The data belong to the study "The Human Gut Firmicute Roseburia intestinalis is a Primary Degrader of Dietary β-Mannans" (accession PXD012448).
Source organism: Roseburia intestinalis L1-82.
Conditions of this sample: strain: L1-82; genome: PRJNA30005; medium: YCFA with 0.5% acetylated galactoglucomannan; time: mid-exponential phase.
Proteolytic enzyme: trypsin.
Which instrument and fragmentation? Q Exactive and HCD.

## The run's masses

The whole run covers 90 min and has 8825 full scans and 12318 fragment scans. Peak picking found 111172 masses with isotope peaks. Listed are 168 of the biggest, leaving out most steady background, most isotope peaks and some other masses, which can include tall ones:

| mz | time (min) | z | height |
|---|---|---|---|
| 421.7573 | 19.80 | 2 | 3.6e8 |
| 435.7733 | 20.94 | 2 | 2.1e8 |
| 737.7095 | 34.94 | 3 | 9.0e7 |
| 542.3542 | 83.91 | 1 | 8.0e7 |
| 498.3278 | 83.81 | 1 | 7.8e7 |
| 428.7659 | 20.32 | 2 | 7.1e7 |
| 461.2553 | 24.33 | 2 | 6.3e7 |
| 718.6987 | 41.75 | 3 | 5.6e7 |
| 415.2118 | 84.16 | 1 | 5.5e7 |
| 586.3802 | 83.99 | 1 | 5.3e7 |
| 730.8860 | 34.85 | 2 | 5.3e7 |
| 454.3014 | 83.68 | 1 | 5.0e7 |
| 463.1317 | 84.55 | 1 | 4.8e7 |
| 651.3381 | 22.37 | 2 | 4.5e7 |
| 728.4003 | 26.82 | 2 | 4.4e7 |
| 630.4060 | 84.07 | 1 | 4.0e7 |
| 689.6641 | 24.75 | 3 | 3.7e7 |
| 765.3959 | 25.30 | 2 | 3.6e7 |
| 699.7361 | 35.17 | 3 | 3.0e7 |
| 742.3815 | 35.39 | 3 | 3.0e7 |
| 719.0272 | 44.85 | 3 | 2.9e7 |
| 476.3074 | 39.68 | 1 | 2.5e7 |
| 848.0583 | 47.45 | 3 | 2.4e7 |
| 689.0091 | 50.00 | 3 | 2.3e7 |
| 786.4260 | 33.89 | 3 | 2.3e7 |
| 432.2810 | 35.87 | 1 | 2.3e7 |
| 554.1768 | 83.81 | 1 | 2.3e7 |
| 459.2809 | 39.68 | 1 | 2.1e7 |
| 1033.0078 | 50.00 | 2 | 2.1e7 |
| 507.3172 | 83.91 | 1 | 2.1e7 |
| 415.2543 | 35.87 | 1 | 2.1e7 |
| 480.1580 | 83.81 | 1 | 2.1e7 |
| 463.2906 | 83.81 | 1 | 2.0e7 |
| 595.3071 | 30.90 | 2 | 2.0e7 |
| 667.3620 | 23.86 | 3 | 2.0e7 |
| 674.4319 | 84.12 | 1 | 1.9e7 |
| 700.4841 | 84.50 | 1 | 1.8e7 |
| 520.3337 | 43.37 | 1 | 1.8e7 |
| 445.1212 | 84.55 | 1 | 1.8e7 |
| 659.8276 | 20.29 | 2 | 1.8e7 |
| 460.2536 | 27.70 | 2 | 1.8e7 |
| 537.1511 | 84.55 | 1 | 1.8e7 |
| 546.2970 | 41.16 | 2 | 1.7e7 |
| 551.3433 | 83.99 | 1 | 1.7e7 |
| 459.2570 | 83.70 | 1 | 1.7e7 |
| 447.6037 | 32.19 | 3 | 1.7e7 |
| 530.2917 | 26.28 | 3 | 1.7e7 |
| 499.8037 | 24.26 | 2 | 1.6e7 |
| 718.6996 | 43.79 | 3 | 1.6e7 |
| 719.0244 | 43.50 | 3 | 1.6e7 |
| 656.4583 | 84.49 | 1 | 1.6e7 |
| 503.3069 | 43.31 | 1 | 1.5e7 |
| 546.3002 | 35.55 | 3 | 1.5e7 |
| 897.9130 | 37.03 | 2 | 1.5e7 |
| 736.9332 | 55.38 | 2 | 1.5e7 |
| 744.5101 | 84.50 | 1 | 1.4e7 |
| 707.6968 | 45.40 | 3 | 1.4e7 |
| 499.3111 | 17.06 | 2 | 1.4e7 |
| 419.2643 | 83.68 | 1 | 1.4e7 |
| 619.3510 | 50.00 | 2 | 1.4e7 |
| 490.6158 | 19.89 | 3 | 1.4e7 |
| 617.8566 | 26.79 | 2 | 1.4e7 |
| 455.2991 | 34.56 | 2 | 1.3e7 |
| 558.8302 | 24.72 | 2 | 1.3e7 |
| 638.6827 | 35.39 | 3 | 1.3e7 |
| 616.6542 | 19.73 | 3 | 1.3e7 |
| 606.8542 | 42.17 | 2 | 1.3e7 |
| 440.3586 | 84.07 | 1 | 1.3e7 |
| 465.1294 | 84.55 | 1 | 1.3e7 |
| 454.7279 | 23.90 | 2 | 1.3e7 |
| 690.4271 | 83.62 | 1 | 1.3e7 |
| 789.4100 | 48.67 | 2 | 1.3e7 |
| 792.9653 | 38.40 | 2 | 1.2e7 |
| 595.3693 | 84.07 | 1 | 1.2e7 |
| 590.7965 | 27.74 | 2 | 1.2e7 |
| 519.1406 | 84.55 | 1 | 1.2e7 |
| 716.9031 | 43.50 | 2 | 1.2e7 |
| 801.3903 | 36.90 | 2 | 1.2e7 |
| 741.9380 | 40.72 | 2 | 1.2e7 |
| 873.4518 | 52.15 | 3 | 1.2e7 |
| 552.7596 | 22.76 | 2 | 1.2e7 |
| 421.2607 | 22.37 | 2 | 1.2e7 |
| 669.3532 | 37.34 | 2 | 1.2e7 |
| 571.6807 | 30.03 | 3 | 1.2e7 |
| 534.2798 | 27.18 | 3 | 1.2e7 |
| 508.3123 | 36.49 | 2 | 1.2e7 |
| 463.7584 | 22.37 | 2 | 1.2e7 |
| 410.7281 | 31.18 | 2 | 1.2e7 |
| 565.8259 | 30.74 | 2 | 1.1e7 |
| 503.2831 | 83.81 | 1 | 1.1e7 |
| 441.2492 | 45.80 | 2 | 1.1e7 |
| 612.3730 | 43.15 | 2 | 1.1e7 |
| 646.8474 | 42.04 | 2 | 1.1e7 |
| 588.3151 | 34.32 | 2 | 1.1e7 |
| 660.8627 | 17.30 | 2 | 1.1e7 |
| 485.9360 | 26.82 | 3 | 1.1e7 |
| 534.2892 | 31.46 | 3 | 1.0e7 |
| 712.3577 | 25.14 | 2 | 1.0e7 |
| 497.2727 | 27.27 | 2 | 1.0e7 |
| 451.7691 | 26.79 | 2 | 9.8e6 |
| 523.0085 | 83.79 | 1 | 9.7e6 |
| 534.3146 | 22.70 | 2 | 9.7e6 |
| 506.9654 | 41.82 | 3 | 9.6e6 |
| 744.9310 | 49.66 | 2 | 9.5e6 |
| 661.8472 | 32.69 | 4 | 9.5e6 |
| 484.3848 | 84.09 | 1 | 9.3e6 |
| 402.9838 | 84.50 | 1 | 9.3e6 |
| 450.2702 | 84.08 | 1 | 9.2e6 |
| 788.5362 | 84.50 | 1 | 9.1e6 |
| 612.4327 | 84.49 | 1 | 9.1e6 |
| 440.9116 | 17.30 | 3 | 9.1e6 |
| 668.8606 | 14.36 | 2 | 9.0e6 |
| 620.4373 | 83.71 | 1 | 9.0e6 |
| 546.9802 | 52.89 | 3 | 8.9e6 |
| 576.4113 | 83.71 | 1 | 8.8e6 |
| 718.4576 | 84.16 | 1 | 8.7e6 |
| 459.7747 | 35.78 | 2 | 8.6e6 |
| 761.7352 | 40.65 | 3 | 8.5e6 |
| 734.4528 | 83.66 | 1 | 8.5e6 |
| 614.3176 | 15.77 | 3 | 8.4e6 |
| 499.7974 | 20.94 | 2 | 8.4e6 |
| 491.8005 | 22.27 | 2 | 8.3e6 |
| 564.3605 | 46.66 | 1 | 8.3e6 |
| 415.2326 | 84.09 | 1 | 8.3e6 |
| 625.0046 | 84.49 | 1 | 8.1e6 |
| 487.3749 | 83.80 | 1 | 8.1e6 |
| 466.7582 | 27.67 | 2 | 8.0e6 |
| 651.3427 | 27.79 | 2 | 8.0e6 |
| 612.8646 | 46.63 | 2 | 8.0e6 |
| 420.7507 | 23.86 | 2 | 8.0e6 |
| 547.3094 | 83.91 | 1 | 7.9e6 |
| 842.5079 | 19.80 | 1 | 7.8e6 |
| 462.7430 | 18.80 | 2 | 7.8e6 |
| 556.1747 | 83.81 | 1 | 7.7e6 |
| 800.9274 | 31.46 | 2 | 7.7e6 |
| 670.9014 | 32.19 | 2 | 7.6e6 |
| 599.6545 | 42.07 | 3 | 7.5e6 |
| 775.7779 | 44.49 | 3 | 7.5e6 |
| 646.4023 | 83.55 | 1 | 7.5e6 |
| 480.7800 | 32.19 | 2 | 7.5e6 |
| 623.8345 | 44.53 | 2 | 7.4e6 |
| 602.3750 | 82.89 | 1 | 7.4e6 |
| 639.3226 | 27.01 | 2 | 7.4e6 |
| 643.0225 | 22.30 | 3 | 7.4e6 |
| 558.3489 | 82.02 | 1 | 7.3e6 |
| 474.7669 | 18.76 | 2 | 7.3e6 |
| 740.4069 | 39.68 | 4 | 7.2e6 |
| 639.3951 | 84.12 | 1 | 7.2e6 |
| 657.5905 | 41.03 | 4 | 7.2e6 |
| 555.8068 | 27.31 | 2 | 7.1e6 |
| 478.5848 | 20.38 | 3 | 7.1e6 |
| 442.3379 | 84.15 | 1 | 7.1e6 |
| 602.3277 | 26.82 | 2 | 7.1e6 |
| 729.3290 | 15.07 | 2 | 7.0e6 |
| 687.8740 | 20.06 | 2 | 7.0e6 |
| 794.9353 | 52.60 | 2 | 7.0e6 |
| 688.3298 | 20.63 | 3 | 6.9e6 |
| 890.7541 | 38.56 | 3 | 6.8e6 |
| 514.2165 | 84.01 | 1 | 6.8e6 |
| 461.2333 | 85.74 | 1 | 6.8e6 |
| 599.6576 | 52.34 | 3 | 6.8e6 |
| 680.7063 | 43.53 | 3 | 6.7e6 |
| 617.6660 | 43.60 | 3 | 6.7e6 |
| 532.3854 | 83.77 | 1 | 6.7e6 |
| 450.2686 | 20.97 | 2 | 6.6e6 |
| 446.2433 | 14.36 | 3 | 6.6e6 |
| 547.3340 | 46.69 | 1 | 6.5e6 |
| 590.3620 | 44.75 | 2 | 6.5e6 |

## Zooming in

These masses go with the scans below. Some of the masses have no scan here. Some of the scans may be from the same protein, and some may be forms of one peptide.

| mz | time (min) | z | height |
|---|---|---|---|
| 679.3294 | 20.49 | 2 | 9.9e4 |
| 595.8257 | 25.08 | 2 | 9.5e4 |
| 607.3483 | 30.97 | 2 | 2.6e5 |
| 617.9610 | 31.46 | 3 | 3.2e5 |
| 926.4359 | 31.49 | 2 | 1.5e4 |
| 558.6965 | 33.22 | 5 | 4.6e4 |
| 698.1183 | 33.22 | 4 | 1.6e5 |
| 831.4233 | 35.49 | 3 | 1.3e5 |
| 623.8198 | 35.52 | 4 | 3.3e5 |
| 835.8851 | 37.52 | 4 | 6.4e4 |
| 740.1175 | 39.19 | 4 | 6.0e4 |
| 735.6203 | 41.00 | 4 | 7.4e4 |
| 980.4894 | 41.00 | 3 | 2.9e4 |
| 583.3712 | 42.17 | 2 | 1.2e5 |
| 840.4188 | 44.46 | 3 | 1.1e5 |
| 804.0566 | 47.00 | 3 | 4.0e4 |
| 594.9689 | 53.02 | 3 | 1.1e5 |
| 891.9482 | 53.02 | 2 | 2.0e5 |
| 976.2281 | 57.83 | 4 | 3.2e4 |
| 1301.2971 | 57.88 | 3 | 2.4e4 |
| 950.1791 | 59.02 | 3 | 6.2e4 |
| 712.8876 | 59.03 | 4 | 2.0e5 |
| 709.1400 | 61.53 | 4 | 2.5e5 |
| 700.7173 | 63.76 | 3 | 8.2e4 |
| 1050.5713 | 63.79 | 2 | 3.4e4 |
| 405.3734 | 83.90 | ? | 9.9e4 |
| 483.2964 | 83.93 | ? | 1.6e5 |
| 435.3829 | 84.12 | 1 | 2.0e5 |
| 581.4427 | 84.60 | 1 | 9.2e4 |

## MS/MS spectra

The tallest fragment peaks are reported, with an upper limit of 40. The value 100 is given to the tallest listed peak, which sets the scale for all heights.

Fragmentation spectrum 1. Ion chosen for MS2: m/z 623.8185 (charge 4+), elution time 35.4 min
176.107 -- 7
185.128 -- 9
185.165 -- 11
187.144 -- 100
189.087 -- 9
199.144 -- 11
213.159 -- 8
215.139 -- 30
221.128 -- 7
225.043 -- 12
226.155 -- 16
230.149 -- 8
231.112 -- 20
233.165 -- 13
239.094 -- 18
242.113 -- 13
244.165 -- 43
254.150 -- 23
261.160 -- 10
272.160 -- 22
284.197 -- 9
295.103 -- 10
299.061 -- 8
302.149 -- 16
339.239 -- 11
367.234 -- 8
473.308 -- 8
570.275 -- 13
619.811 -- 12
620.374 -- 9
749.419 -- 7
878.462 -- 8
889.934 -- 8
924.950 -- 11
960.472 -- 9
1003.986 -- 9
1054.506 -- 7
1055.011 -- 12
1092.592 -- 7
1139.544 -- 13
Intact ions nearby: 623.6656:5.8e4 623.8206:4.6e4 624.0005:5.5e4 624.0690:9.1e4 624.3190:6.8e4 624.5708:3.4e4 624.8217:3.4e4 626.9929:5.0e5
Best match: GITITSAATTC(cam)HWTLEEFTKPK (0.99)
Protein: Elongation factor G (fusA_2, A0AAQ2UI20)
Identified fragments:
ion	m/z
y2 +PK	244.17
y4 +TK	473.31
y5 +F	620.37
y6 +E	749.42
y7 +E	878.46
y9 +TL	1092.59
y15++	924.95
y16++ +A	960.47
y17++ +S	1003.99
y18++ +T	1054.51
b3 +GIT	272.16
y2-H2O	226.16
b3-H2O	254.15
b4-H2O	367.23
y18++ isotope	1055.01

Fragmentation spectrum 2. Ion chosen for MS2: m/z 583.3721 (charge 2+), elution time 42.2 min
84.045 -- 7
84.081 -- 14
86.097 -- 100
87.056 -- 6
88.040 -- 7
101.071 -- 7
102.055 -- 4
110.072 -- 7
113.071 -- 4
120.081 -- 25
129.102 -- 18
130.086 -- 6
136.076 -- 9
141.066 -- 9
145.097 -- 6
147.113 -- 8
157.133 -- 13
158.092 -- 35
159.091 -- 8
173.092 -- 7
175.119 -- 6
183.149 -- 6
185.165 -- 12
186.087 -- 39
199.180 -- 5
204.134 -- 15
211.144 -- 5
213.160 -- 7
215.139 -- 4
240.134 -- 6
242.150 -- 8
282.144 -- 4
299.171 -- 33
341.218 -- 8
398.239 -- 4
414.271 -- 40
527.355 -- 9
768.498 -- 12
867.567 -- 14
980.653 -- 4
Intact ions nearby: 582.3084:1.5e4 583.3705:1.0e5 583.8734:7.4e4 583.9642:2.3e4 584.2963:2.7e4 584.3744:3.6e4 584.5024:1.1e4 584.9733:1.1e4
Best match: NAIVLQLPIGK (0.99)
Protein: Elongation factor G (fusA_2, A0AAQ2UI20)
Identified fragments:
ion	m/z
y1 +K	147.11
y2 +G	204.13
y4 +PI	414.27
y5 +L	527.36
y7 +LQ	768.50
y8 +V	867.57
y9 +I	980.65
b2 +NA	186.09
b3 +I	299.17
b4 +V	398.24
y1-H2O	129.10
y1-NH3	130.09
b3-NH3	282.14
a1	87.06
a2	158.09
LP-CO internal	183.15
IV-CO internal	185.17
LP internal	211.14
IV internal	213.16
LQ internal	242.15
VLQ internal	341.22
immonium Q-NH3	84.05
immonium K-NH3	84.08
immonium L/I	86.10
immonium Q	101.07

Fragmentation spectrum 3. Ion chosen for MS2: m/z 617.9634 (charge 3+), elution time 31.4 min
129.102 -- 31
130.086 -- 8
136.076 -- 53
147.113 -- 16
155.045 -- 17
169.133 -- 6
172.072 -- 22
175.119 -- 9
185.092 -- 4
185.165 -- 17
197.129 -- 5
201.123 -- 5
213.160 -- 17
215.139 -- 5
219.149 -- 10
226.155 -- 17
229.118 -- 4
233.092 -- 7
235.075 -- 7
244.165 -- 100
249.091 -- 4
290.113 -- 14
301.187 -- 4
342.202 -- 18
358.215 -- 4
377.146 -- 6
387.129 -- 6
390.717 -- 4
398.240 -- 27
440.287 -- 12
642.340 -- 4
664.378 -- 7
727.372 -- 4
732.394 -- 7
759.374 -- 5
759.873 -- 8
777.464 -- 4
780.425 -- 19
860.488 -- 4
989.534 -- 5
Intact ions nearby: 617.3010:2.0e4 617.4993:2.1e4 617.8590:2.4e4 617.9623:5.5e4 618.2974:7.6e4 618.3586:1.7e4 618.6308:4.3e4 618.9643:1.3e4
Best match: GNYSM(ox)FFEKYEPVPK (0.99)
Protein: Elongation factor G (fusA_2, A0AAQ2UI20)
Identified fragments:
ion	m/z
y1 +K	147.11
y2 +P	244.17
y4 +PV	440.29
y6 +YE	732.39
y7 +K	860.49
y8 +E	989.53
y10++ +FF	642.34
y12++ +SM(ox)	759.37
b2 +GN	172.07
y1-H2O	129.10
y1-NH3	130.09
y2-H2O	226.16
y12-CH4SO++	727.37
b2-NH3	155.05
PV-CO internal	169.13
PV internal	197.13
SM(ox) internal	235.08
immonium Y	136.08
y12++ isotope	759.87

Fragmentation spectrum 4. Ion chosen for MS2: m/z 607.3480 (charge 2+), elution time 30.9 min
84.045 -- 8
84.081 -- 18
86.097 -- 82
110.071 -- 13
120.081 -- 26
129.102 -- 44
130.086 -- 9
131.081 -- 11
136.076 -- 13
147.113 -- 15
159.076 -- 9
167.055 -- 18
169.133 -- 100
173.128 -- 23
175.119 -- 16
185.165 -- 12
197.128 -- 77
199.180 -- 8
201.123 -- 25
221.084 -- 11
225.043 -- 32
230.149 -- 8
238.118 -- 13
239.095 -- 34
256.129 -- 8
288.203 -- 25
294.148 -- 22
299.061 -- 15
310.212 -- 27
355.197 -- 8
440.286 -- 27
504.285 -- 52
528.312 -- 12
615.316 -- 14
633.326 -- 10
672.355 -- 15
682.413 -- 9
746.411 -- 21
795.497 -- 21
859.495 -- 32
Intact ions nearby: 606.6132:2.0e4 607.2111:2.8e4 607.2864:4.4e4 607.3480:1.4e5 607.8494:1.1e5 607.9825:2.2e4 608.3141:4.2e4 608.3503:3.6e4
Best match: ASPVLLEPIM(ox)K (0.99)
Protein: Elongation factor G (fusA_2, A0AAQ2UI20)
Identified fragments:
ion	m/z
y1 +K	147.11
y2 +M(ox)	294.15
y4 +PI	504.29
y5 +E	633.33
y6 +L	746.41
y7 +L	859.50
y9++ +PV	528.31
b2 +AS	159.08
b3 +P	256.13
b4 +V	355.20
y1-H2O	129.10
y1-NH3	130.09
y2-CH4SO	230.15
y4-CH4SO	440.29
y5-H2O	615.32
y6-CH4SO	682.41
y7-CH4SO	795.50
b3-H2O	238.12
a2	131.08
PVL internal	310.21
immonium E-H2O	84.05
immonium K-NH3	84.08
immonium L/I	86.10

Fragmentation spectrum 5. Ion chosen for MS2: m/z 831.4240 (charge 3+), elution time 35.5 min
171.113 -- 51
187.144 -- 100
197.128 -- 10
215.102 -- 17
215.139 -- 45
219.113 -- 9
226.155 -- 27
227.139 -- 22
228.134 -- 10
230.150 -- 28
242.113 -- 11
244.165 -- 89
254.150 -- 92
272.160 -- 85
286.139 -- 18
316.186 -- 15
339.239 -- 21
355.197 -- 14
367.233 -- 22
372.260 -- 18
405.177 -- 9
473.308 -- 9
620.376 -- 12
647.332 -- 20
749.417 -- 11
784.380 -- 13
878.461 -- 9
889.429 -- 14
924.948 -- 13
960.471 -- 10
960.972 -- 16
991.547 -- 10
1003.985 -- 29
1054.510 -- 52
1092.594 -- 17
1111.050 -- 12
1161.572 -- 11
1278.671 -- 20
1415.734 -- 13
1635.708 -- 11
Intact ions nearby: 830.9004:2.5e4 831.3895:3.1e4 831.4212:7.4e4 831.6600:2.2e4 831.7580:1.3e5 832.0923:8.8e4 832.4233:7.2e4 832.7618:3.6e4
The same neutral mass as scan 1, in a different charge state and at about the same time. Recurring here: scan 1's y5, y6, y7, y9, y15++, y16++, y17++ and y18++.
Best match: GITITSAATTC(cam)HWTLEEFTKPK (0.99)
Protein: Elongation factor G (fusA_2, A0AAQ2UI20)
Identified fragments:
ion	m/z
y2 +PK	244.17
y3 +K	372.26
y4 +T	473.31
y5 +F	620.38
y6 +E	749.42
y7 +E	878.46
y8 +L	991.55
y9 +T	1092.59
y10 +W	1278.67
y11 +H	1415.73
y14++ +TTC(cam)	889.43
y15++ +A	924.95
y16++ +A	960.47
y17++ +S	1003.99
y18++ +T	1054.51
y19++ +I	1111.05
y20++ +T	1161.57
b2 +GI	171.11
b3 +T	272.16
y2-H2O	226.16
y2-NH3	227.14
b3-H2O	254.15
b4-H2O	367.23
IT-CO internal	187.14
IT-H2O internal	197.13
IT internal	215.14
TK internal	230.15
TIT internal	316.19
y16++ isotope	960.97

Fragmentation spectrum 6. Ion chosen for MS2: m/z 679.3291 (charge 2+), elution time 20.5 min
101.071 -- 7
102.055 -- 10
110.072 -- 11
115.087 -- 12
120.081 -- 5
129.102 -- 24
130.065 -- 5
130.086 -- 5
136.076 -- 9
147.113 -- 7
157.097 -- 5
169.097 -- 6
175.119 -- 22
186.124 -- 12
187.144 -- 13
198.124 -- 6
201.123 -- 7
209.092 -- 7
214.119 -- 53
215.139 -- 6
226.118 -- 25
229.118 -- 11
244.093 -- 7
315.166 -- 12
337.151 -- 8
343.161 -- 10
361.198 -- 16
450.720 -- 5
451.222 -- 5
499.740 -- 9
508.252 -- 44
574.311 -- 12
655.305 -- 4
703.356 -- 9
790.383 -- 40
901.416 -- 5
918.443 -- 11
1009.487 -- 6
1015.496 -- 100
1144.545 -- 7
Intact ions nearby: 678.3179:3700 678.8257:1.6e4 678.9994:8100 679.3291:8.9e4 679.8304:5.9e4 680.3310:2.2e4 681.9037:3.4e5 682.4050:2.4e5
Best match: GGVEPQSENVWR (0.99)
Protein: Elongation factor G (fusA_2, A0AAQ2UI20)
Identified fragments:
ion	m/z
y1 +R	175.12
y2 +W	361.20
y4 +NV	574.31
y5 +E	703.36
y6 +S	790.38
y7 +Q	918.44
y8 +P	1015.50
y8++	508.25
y9 +E	1144.55
b3 +GGV	214.12
b4 +E	343.16
b7 +PQS	655.31
y7-NH3	901.42
y7-H2O++	450.72
y8-NH3++	499.74
a3	186.12
a4	315.17
GV-CO internal	129.10
GV internal	157.10
PQ-CO internal	198.12
VE-CO internal	201.12
PQ internal	226.12
VE internal	229.12
EN internal	244.09
immonium Q	101.07
immonium E	102.06
y7-H2O++ isotope	451.22

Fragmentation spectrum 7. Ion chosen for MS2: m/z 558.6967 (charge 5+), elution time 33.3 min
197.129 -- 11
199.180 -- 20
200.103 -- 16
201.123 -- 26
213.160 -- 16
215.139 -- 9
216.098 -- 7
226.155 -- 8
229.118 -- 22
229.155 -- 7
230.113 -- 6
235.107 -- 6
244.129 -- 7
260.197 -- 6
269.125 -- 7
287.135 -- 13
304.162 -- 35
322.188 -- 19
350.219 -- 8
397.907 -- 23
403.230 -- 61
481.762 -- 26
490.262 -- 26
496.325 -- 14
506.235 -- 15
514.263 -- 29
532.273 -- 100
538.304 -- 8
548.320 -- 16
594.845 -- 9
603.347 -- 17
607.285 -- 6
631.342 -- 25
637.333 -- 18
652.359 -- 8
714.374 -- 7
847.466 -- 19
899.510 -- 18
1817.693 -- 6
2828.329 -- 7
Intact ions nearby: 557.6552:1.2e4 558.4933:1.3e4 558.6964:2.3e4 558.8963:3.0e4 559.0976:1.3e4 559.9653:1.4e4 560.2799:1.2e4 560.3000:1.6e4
Best match: AGALEHRINIIDTPGHVDFTVEVER selected as M+1 (0.90)
Protein: Elongation factor G (fusA_2, A0AAQ2UI20)
Identified fragments:
ion	m/z
y2 +ER	304.16
y3 +V	403.23
y4 +E	532.27
y5 +V	631.34
b3 +AGA	200.10
b9++	481.76
b10++ +I	538.30
b11++ +I	594.85
b12++ +D	652.36
b18+++	637.33
y2-NH3	287.14
y4-H2O	514.26
y6-H2O	714.37
TV internal	201.12
ID internal	229.12
PGHVD internal	506.24

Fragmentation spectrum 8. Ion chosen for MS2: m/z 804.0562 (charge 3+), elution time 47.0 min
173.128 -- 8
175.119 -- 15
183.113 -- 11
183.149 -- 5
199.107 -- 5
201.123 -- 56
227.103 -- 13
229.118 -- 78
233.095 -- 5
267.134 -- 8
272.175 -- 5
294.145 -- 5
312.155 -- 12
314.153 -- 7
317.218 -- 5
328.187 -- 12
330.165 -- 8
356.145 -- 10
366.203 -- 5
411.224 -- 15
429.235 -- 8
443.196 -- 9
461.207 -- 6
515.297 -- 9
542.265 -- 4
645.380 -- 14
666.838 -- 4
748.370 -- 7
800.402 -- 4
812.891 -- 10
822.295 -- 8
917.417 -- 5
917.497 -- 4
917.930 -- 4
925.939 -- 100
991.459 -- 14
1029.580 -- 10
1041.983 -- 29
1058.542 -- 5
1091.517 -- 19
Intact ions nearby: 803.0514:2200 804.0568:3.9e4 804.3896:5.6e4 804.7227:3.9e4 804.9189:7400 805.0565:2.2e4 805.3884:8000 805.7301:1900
Best match: VEVTMPEEYMGDVIGDINSRR (0.99)
Protein: Elongation factor G (fusA_2, A0AAQ2UI20)
Identified fragments:
ion	m/z
y1 +R	175.12
y5	645.38
y9	1029.58
y9++	515.30
y12++ +MGD	666.84
y13++ +Y	748.37
y14++ +E	812.89
y16++ +PE	925.94
y17++ +M	991.46
y18++ +T	1041.98
y19++ +V	1091.52
b2 +VE	229.12
b3 +V	328.19
b4 +T	429.24
y7-NH3	800.40
y16-NH3++	917.42
b4-H2O	411.22
b5-H2O	542.27
a2	201.12
PE-CO internal	199.11
PE internal	227.10
TM internal	233.10
EVT-H2O internal	312.16
EVT internal	330.17
PEE internal	356.15
EVTM internal	461.21

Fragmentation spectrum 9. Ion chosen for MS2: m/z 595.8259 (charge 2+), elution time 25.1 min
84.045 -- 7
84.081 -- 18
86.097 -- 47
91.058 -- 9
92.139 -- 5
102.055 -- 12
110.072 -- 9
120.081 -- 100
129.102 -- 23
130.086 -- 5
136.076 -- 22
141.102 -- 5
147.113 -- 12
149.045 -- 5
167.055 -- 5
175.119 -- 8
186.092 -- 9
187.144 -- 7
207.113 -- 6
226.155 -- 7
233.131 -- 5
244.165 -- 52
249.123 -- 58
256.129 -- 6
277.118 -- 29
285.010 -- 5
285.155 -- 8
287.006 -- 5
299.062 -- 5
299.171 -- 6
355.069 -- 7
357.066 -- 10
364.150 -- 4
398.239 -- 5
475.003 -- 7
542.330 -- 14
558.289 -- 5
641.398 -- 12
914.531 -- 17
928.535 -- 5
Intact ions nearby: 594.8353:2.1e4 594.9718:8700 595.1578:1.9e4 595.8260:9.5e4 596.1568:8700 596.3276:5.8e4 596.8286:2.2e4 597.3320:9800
Best match: FESSVVGGAIPK (0.99)
Protein: Elongation factor G (fusA_2, A0AAQ2UI20)
Identified fragments:
ion	m/z
y1 +K	147.11
y2 +P	244.17
y6	542.33
y7 +V	641.40
y10 +SSV	914.53
b2 +FE	277.12
b3 +S	364.15
y1-H2O	129.10
y1-NH3	130.09
y2-H2O	226.16
a2	249.12
VGGA internal	285.16
GGAI internal	299.17
immonium E-H2O	84.05
immonium K-NH3	84.08
immonium L/I	86.10
immonium E	102.06
immonium F	120.08

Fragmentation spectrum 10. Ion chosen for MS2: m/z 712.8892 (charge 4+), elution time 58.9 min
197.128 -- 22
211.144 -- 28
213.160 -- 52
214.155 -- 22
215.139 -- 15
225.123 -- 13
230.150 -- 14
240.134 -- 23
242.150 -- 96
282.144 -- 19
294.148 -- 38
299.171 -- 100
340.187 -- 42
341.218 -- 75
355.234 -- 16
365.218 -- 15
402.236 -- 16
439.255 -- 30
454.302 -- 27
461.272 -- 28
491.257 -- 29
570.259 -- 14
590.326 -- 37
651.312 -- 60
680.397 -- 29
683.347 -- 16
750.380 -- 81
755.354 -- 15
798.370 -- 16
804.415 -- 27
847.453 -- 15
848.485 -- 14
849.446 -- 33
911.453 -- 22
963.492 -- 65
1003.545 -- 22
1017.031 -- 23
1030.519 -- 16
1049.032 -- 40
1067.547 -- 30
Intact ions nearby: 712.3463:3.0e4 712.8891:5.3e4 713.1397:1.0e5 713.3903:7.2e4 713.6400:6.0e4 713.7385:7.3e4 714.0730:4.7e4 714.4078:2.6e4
Best match: NAIVLQLPIGKEDDFKGVIDLFEM(ox)K (0.90)
Protein: Elongation factor G (fusA_2, A0AAQ2UI20)
Identified fragments:
ion	m/z
y2 +M(ox)K	294.15
y4 +FE	570.26
y5 +L	683.35
y6 +D	798.37
y7 +I	911.45
y9 +GV	1067.55
y18++	1049.03
b3 +NAI	299.17
y2-CH4SO	230.15
y7-CH4SO	847.45
y9-CH4SO	1003.55
y18-CH4SO++	1017.03
b3-NH3	282.14
VLQ internal	341.22
LQL internal	355.23
IVLQ internal	454.30

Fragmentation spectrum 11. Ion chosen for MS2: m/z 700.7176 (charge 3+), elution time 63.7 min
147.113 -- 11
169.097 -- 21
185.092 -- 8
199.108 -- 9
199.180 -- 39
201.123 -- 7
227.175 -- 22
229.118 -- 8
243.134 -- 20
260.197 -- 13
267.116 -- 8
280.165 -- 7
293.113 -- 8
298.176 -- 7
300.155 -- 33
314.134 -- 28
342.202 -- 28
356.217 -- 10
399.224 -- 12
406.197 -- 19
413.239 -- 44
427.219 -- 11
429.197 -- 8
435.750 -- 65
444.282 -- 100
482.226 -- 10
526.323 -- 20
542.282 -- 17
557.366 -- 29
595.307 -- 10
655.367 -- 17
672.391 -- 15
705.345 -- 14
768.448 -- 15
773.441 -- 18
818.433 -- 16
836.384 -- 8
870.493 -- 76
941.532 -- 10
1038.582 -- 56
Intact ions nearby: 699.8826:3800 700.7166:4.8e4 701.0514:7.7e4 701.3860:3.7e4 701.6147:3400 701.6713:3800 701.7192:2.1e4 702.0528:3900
Best match: LLDAIIEYMPAPTDIPSIK (0.99)
Protein: Elongation factor G (fusA_2, A0AAQ2UI20)
Identified fragments:
ion	m/z
y1 +K	147.11
y2 +I	260.20
y4 +PS	444.28
y5 +I	557.37
y6 +D	672.39
y7 +T	773.44
y8 +P	870.49
y8++	435.75
y9 +A	941.53
y10 +P	1038.58
b2 +LL	227.18
b3 +D	342.20
b4 +A	413.24
b5 +I	526.32
b7 +IE	768.45
y6-NH3	655.37
a2	199.18
PA internal	169.10
PS internal	185.09
PT internal	199.11
SI internal	201.12
LD internal	229.12
IE internal	243.13
IPS-H2O internal	280.17
EY internal	293.11
IPS internal	298.18
LDA internal	300.16
PTD internal	314.13
IIE internal	356.22
IEY internal	406.20
PTDI internal	427.22
PAPTD internal	482.23
PAPTDI internal	595.31

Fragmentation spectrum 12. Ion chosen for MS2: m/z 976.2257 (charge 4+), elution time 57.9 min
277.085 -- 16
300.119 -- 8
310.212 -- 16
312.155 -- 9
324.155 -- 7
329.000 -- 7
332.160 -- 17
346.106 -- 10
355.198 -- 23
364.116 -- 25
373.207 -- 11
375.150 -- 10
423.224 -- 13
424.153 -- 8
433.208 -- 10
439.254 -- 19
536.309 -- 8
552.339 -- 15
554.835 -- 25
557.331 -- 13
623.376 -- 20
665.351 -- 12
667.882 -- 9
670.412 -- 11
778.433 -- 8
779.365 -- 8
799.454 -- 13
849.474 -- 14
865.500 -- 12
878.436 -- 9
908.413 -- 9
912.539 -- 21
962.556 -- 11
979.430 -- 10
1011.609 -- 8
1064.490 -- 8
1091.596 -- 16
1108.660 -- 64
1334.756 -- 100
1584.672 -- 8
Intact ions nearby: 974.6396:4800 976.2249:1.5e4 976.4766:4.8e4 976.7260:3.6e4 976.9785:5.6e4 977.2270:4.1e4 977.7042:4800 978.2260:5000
Best match: FTTTGDTIC(cam)DEQHPVILESM(ox)EFPEPVIELAIEPK (0.90)
Protein: Elongation factor G (fusA_2, A0AAQ2UI20)
Identified fragments:
ion	m/z
y3 +EPK	373.21
y5 +AI	557.33
y6 +L	670.41
y7 +E	799.45
y8 +I	912.54
y9 +V	1011.61
y10 +P	1108.66
y10++	554.84
y12 +PE	1334.76
y12++	667.88
b16++	908.41
y3-H2O	355.20
b3-H2O	332.16
b4-H2O	433.21
M(ox)E internal	277.09
PVI internal	310.21
PEP internal	324.16
ESM(ox)-H2O internal	346.11
ESM(ox) internal	364.12
TTGD internal	375.15
PEPV internal	423.22
M(ox)EF internal	424.15
EPVI internal	439.25
PEPVI internal	536.31
PVILE internal	552.34
PVIELA internal	623.38
PEPVIE internal	665.35

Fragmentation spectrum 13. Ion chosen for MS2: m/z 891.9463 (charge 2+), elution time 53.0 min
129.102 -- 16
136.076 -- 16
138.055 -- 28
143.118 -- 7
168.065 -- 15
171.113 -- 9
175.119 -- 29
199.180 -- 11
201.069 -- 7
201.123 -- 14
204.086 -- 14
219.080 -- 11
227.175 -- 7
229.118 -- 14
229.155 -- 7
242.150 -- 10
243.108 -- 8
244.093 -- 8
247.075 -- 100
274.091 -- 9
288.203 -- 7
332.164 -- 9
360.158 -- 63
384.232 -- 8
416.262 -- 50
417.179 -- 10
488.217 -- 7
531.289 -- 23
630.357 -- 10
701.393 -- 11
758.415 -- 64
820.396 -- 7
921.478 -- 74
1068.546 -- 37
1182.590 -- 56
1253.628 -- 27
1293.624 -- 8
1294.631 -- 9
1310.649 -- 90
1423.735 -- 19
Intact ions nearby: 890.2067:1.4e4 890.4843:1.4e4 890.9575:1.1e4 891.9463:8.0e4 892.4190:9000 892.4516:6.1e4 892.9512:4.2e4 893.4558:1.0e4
Best match: MDILGANFYGAVDQIR (0.99)
Protein: Elongation factor G (fusA_2, A0AAQ2UI20)
Identified fragments:
ion	m/z
y1 +R	175.12
y2 +I	288.20
y3 +Q	416.26
y4 +D	531.29
y5 +V	630.36
y6 +A	701.39
y7 +G	758.42
y8 +Y	921.48
y9 +F	1068.55
y10 +N	1182.59
y11 +A	1253.63
y12 +G	1310.65
y13 +L	1423.74
b2 +MD	247.08
b3 +I	360.16
y12-NH3	1293.62
a2	219.08
a3	332.16
LG-CO internal	143.12
LG internal	171.11
IL-CO internal	199.18
DI-CO internal	201.12
IL internal	227.18
DI internal	229.12
QI internal	242.15
GAN internal	243.11
DQ internal	244.09
immonium Y	136.08
y12-NH3 isotope	1294.63

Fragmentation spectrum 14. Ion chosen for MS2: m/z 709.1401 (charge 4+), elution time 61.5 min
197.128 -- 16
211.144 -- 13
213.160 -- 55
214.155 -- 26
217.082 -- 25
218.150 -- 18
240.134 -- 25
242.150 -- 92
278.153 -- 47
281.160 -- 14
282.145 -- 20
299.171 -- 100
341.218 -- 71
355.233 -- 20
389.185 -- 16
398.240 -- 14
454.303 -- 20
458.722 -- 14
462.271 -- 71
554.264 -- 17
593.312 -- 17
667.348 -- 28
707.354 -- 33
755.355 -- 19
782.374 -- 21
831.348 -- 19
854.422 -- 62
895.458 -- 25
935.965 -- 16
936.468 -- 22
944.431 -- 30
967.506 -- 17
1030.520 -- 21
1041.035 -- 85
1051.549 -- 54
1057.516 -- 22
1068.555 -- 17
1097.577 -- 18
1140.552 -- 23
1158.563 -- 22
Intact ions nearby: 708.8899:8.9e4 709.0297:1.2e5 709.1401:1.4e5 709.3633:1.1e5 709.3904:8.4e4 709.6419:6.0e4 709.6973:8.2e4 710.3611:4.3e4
Best match: NAIVLQLPIGKEDDFKGVIDLFEMK selected as M+1 (0.90)
Protein: Elongation factor G (fusA_2, A0AAQ2UI20)
Identified fragments:
ion	m/z
y2 +MK	278.15
y4 +FE	554.26
y5 +L	667.35
y6 +D	782.37
y7 +I	895.46
y9 +GV	1051.55
y16++	935.97
y18++ +PI	1041.04
y19++ +L	1097.58
b3 +NAI	299.17
b4 +V	398.24
y3-H2O	389.19
b3-H2O	281.16
b3-NH3	282.15
VLQ internal	341.22
LQL internal	355.23
IVLQ internal	454.30
y16++ isotope	936.47

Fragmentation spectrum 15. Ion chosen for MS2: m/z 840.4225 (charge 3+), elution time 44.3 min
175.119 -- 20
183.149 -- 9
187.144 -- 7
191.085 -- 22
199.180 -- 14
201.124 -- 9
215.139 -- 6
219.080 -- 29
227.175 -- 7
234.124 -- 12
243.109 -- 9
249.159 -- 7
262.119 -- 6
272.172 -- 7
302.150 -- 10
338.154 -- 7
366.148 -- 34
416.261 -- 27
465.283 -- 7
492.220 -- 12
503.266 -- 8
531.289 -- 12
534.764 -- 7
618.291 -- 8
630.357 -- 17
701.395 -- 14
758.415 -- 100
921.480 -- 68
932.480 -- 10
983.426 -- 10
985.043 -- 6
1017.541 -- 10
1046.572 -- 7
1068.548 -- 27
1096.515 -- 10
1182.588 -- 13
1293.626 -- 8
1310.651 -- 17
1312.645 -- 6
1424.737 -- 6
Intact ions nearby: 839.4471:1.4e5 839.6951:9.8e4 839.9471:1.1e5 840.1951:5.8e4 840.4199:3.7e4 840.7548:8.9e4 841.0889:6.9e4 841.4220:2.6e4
Against scan 13, the neutral mass is about 736.37 Da heavier. The peaks in common include scan 13's y4, y5, y6, y7, y8, y9, y10 and y12. Shifted by that mass: scan 13's b2 to 983.43 (b8 here), b3 to 1096.52 (b9 here).
Best match: M(ox)AFINKM(ox)DILGANFYGAVDQIR (0.99)
Protein: Elongation factor G (fusA_2, A0AAQ2UI20)
Identified fragments:
ion	m/z
y1 +R	175.12
y3 +QI	416.26
y4 +D	531.29
y5 +V	630.36
y6 +A	701.40
y7 +G	758.42
y8 +Y	921.48
y9 +F	1068.55
y10 +N	1182.59
y12 +GA	1310.65
b2 +M(ox)A	219.08
b3 +F	366.15
b8	983.43
b8++	492.22
b9 +I	1096.52
y12-NH3	1293.63
b3-CH4SO	302.15
a2	191.09
a3	338.15
IL-CO internal	199.18
IL internal	227.18
NF-CO internal	234.12
GAN internal	243.11
NF internal	262.12
INKM(ox) internal	503.27

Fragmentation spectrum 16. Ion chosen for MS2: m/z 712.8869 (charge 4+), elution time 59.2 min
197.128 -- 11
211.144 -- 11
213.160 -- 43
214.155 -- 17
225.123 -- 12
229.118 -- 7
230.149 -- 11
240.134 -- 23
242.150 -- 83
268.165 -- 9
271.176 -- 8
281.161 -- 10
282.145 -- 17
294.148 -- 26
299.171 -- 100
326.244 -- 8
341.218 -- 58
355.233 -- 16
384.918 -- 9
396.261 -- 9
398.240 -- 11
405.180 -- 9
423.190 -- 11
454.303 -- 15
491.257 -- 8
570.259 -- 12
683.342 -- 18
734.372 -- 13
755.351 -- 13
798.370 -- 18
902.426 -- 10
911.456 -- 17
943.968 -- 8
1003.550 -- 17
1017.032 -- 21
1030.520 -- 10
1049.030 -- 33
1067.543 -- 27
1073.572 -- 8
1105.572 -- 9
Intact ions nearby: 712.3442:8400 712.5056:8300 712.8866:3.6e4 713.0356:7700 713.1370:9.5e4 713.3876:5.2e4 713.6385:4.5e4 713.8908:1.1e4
The same precursor as scan 10 and at about the same time. The peaks in common include scan 10's b3, y2, y4, y5, y6, y7, y9 and y18++.
Best match: NAIVLQLPIGKEDDFKGVIDLFEM(ox)K (0.99)
Protein: Elongation factor G (fusA_2, A0AAQ2UI20)
Identified fragments:
ion	m/z
y2 +M(ox)K	294.15
y3 +E	423.19
y4 +F	570.26
y5 +L	683.34
y6 +D	798.37
y7 +I	911.46
y9 +GV	1067.54
y16++	943.97
y18++ +PI	1049.03
y19++ +L	1105.57
b3 +NAI	299.17
b4 +V	398.24
y2-CH4SO	230.15
y3-H2O	405.18
y6-CH4SO	734.37
y9-CH4SO	1003.55
y18-CH4SO++	1017.03
y19-CH4SO++	1073.57
b3-H2O	281.16
b3-NH3	282.15
a3	271.18
LP internal	211.14
IV internal	213.16
LQ-CO internal	214.16
ID internal	229.12
LQ internal	242.15
PIG internal	268.17
IVL internal	326.24
VLQ internal	341.22
LQL internal	355.23
PIGK internal	396.26
IVLQ internal	454.30

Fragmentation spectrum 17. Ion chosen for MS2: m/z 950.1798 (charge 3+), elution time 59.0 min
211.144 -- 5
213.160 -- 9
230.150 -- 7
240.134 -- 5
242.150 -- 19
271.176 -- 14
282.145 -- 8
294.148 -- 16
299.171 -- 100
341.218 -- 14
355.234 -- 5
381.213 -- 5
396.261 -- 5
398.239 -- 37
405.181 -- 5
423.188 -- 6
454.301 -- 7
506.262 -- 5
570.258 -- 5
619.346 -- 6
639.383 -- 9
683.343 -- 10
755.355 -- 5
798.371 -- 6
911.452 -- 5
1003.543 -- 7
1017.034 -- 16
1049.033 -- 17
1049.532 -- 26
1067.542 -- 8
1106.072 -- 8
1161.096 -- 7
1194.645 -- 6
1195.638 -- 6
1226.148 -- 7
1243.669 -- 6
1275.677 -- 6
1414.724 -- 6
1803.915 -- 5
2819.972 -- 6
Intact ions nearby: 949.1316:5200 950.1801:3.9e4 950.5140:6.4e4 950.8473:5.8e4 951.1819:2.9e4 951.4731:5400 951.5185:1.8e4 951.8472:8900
Same neutral mass as scan 16, in a different charge state and at about the same time. The peaks in common include that scan's y2, y3, y4, y5, y6, y7, y9 and y18++.
Best match: NAIVLQLPIGKEDDFKGVIDLFEM(ox)K (0.99)
Protein: Elongation factor G (fusA_2, A0AAQ2UI20)
Identified fragments:
ion	m/z
y2 +M(ox)K	294.15
y3 +E	423.19
y4 +F	570.26
y5 +L	683.34
y6 +D	798.37
y7 +I	911.45
y9 +GV	1067.54
y10 +K	1195.64
y18++	1049.03
y21++ +LQL	1226.15
y22++ +V	1275.68
b3 +NAI	299.17
b4 +V	398.24
b6 +LQ	639.38
y2-CH4SO	230.15
y3-H2O	405.18
y4-CH4SO	506.26
y5-CH4SO	619.35
y9-CH4SO	1003.54
y9-H2O	1049.53
y18-CH4SO++	1017.03
y20-NH3++	1161.10
b3-NH3	282.15
b4-NH3	381.21
a3	271.18
LP internal	211.14
IV internal	213.16
LQ internal	242.15
VLQ internal	341.22
LQL internal	355.23
PIGK internal	396.26
IVLQ internal	454.30

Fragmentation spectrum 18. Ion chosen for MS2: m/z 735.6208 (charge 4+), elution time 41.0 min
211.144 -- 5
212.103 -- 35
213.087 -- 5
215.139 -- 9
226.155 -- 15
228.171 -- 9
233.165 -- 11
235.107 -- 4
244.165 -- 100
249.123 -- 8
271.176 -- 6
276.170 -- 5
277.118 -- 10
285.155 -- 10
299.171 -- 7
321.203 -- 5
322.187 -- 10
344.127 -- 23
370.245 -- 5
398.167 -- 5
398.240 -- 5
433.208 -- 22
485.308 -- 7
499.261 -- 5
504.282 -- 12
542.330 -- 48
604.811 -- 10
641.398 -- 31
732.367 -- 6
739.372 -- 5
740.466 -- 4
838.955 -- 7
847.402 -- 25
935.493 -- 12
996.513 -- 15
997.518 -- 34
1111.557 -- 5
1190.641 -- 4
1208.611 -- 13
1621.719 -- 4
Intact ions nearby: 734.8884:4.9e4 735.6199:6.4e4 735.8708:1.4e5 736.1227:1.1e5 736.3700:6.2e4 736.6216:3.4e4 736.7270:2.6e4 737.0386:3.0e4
Against scan 9, the neutral mass is about 1748.82 Da heavier. Shared peaks include scan 9's y2, y6 and y7.
Best match: VKFEPMDPNGEETFKFESSVVGGAIPK (0.90)
Protein: Elongation factor G (fusA_2, A0AAQ2UI20)
Identified fragments:
ion	m/z
y2 +PK	244.17
y5 +GAI	485.31
y6 +G	542.33
y7 +V	641.40
y7++	321.20
y8 +V	740.47
y12	1190.64
b2 +VK	228.17
b4 +FE	504.28
b7 +PMD	847.40
b14	1621.72
y2-H2O	226.16
b2-NH3	211.14
PN internal	212.10
DP internal	213.09
TF internal	249.12
KF internal	276.17
FE internal	277.12
VGGA internal	285.16
GGAI internal	299.17
PMD internal	344.13
PNGE internal	398.17

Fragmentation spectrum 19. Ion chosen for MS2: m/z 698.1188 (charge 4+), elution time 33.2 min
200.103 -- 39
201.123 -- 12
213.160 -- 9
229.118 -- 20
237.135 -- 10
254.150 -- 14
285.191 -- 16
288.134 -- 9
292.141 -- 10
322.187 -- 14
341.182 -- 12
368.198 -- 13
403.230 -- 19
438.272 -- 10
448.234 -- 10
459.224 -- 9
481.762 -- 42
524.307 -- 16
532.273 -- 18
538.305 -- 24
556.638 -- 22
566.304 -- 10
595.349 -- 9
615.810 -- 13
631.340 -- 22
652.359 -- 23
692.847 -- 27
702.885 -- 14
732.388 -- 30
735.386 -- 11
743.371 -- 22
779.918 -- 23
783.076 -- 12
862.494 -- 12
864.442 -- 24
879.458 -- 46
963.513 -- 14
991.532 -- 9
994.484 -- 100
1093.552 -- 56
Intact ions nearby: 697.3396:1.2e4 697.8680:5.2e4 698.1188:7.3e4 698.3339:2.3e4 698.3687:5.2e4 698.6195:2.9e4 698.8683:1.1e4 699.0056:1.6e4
Best match: AGALEHRINIIDTPGHVDFTVEVER selected as M+1 (0.99)
Protein: Elongation factor G (fusA_2, A0AAQ2UI20)
Identified fragments:
ion	m/z
y3 +VER	403.23
y4 +E	532.27
y5 +V	631.34
y6 +T	732.39
y7 +F	879.46
y8 +D	994.48
y9 +V	1093.55
y10++ +H	615.81
y12++ +PG	692.85
y13++ +T	743.37
y20+++	783.08
b3 +AGA	200.10
b7	735.39
b7++	368.20
b9++ +IN	481.76
b10++ +I	538.31
b12++ +ID	652.36
b13++ +T	702.89
b15++ +PG	779.92
TV internal	201.12
ID internal	229.12
HV internal	237.14
PGH internal	292.14

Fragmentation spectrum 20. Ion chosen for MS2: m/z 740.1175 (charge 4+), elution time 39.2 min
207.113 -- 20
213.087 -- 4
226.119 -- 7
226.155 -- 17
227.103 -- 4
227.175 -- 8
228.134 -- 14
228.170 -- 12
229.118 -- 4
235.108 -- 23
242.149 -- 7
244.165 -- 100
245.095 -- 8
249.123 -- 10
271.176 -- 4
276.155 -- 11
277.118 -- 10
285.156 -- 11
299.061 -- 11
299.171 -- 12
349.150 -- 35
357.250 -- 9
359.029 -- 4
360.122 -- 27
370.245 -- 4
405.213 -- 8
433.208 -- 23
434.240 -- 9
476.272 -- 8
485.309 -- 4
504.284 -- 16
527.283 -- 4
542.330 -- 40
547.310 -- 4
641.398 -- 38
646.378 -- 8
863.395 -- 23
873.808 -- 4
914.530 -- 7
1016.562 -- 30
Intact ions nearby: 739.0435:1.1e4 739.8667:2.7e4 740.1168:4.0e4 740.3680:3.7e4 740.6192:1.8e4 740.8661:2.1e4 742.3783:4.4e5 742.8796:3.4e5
Best match: VKFEPM(ox)DPN(deam)GEETFKFESSVVGGAIPK selected as M+1 (0.65) or VKFEPM(ox)DPNGEETFKFESSVVGGAIPK selected as M+2 (0.25)
Protein: Elongation factor G (fusA_2, A0AAQ2UI20)
Identified fragments (top candidate):
ion	m/z
y2 +PK	244.17
y3 +I	357.25
y5 +GA	485.31
y6 +G	542.33
y7 +V	641.40
y10 +SSV	914.53
b2 +VK	228.17
b4 +FE	504.28
b7 +PM(ox)D	863.40
y2-H2O	226.16
DP internal	213.09
EP internal	227.10
GAI internal	242.15
PM(ox) internal	245.10
TF internal	249.12
FE internal	277.12
VGGA internal	285.16
GGAI internal	299.17
PM(ox)D internal	360.12
KFE internal	405.21

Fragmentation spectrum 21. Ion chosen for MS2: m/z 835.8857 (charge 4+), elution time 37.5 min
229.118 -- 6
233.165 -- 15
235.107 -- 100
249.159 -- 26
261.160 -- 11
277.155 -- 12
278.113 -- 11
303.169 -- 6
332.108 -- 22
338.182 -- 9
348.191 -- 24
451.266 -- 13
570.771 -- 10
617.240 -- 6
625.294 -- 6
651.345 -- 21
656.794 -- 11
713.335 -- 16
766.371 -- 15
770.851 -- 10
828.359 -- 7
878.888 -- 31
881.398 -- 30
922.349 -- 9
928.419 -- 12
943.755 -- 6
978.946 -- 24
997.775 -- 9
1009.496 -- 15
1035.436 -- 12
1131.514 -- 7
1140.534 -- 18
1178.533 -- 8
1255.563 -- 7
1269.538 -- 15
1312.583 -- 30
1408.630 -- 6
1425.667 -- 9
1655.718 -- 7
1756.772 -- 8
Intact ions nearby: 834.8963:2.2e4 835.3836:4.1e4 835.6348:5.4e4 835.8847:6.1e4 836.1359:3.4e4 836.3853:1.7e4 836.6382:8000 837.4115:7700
Best match: AYIYNDDKGDNITVTDDLGDMKDDAELYR selected as M+2 (0.99)
Protein: Elongation factor G (fusA_2, A0AAQ2UI20)
Identified fragments:
ion	m/z
y2 +YR	338.18
y3 +L	451.27
y5 +AE	651.35
y6 +D	766.37
y7 +D	881.40
y8 +K	1009.50
y9 +M	1140.53
y9++	570.77
y10 +D	1255.56
y11 +G	1312.58
y11++	656.79
y12 +L	1425.67
y12++	713.34
y13++ +D	770.85
y14 +D	1655.72
y14++	828.36
y15 +T	1756.77
y15++	878.89
y16++ +V	928.42
y17++ +T	978.95
y21++	1178.53
y26+++	997.78
b2 +AY	235.11
b3 +I	348.19
b5 +YN	625.29
b11	1269.54
y12-NH3	1408.63
DL internal	229.12
YI-CO internal	249.16
YI internal	277.16
YN internal	278.11
TDD internal	332.11

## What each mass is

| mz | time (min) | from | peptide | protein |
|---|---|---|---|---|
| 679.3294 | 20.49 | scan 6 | GGVEPQSENVWR | Elongation factor G (A0AAQ2UI20) |
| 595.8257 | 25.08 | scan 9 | FESSVVGGAIPK | Elongation factor G (A0AAQ2UI20) |
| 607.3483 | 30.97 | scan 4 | ASPVLLEPIM(ox)K | Elongation factor G (A0AAQ2UI20) |
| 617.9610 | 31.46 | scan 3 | GNYSM(ox)FFEKYEPVPK | Elongation factor G (A0AAQ2UI20) |
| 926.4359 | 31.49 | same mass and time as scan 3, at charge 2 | GNYSM(ox)FFEKYEPVPK | Elongation factor G (A0AAQ2UI20) |
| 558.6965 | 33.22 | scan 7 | AGALEHRINIIDTPGHVDFTVEVER selected as M+1 | Elongation factor G (A0AAQ2UI20) |
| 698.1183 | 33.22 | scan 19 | AGALEHRINIIDTPGHVDFTVEVER selected as M+1 | Elongation factor G (A0AAQ2UI20) |
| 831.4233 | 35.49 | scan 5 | GITITSAATTC(cam)HWTLEEFTKPK | Elongation factor G (A0AAQ2UI20) |
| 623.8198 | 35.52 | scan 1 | GITITSAATTC(cam)HWTLEEFTKPK | Elongation factor G (A0AAQ2UI20) |
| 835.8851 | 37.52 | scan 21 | AYIYNDDKGDNITVTDDLGDMKDDAELYR selected as M+2 | Elongation factor G (A0AAQ2UI20) |
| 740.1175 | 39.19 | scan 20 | VKFEPM(ox)DPN(deam)GEETFKFESSVVGGAIPK selected as M+1 (uncertain) | Elongation factor G (A0AAQ2UI20) |
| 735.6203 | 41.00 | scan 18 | VKFEPMDPNGEETFKFESSVVGGAIPK | Elongation factor G (A0AAQ2UI20) |
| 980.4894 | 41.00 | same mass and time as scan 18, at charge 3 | VKFEPMDPNGEETFKFESSVVGGAIPK | Elongation factor G (A0AAQ2UI20) |
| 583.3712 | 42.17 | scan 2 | NAIVLQLPIGK | Elongation factor G (A0AAQ2UI20) |
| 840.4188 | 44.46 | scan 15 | M(ox)AFINKM(ox)DILGANFYGAVDQIR | Elongation factor G (A0AAQ2UI20) |
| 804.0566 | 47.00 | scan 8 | VEVTMPEEYMGDVIGDINSRR | Elongation factor G (A0AAQ2UI20) |
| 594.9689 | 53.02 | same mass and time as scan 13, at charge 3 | MDILGANFYGAVDQIR | Elongation factor G (A0AAQ2UI20) |
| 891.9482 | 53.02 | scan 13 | MDILGANFYGAVDQIR | Elongation factor G (A0AAQ2UI20) |
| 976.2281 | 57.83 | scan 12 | FTTTGDTIC(cam)DEQHPVILESM(ox)EFPEPVIELAIEPK | Elongation factor G (A0AAQ2UI20) |
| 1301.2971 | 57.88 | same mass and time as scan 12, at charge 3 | FTTTGDTIC(cam)DEQHPVILESM(ox)EFPEPVIELAIEPK | Elongation factor G (A0AAQ2UI20) |
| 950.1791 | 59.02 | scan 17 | NAIVLQLPIGKEDDFKGVIDLFEM(ox)K | Elongation factor G (A0AAQ2UI20) |
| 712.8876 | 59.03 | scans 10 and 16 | NAIVLQLPIGKEDDFKGVIDLFEM(ox)K | Elongation factor G (A0AAQ2UI20) |
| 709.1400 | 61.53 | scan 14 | NAIVLQLPIGKEDDFKGVIDLFEMK selected as M+1 | Elongation factor G (A0AAQ2UI20) |
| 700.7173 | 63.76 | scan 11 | LLDAIIEYMPAPTDIPSIK | Elongation factor G (A0AAQ2UI20) |
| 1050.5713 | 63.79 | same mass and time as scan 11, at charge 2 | LLDAIIEYMPAPTDIPSIK | Elongation factor G (A0AAQ2UI20) |
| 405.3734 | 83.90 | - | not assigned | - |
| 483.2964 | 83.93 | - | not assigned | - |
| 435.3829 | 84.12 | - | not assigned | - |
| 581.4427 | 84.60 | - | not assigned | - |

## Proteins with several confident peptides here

- Scans 1, 2, 3, 4, 5, 6, 7, 8, 9, 10, 11, 12, 13, 14, 15, 16, 17, 18, 19, 20 and 21: 15 peptides of Elongation factor G (fusA_2, A0AAQ2UI20). These scans cover residues 61-107, 123-134, 144-165, 171-224, 283-301, 393-426, 522-548, 609-640 and 679-693 of its 705 residues.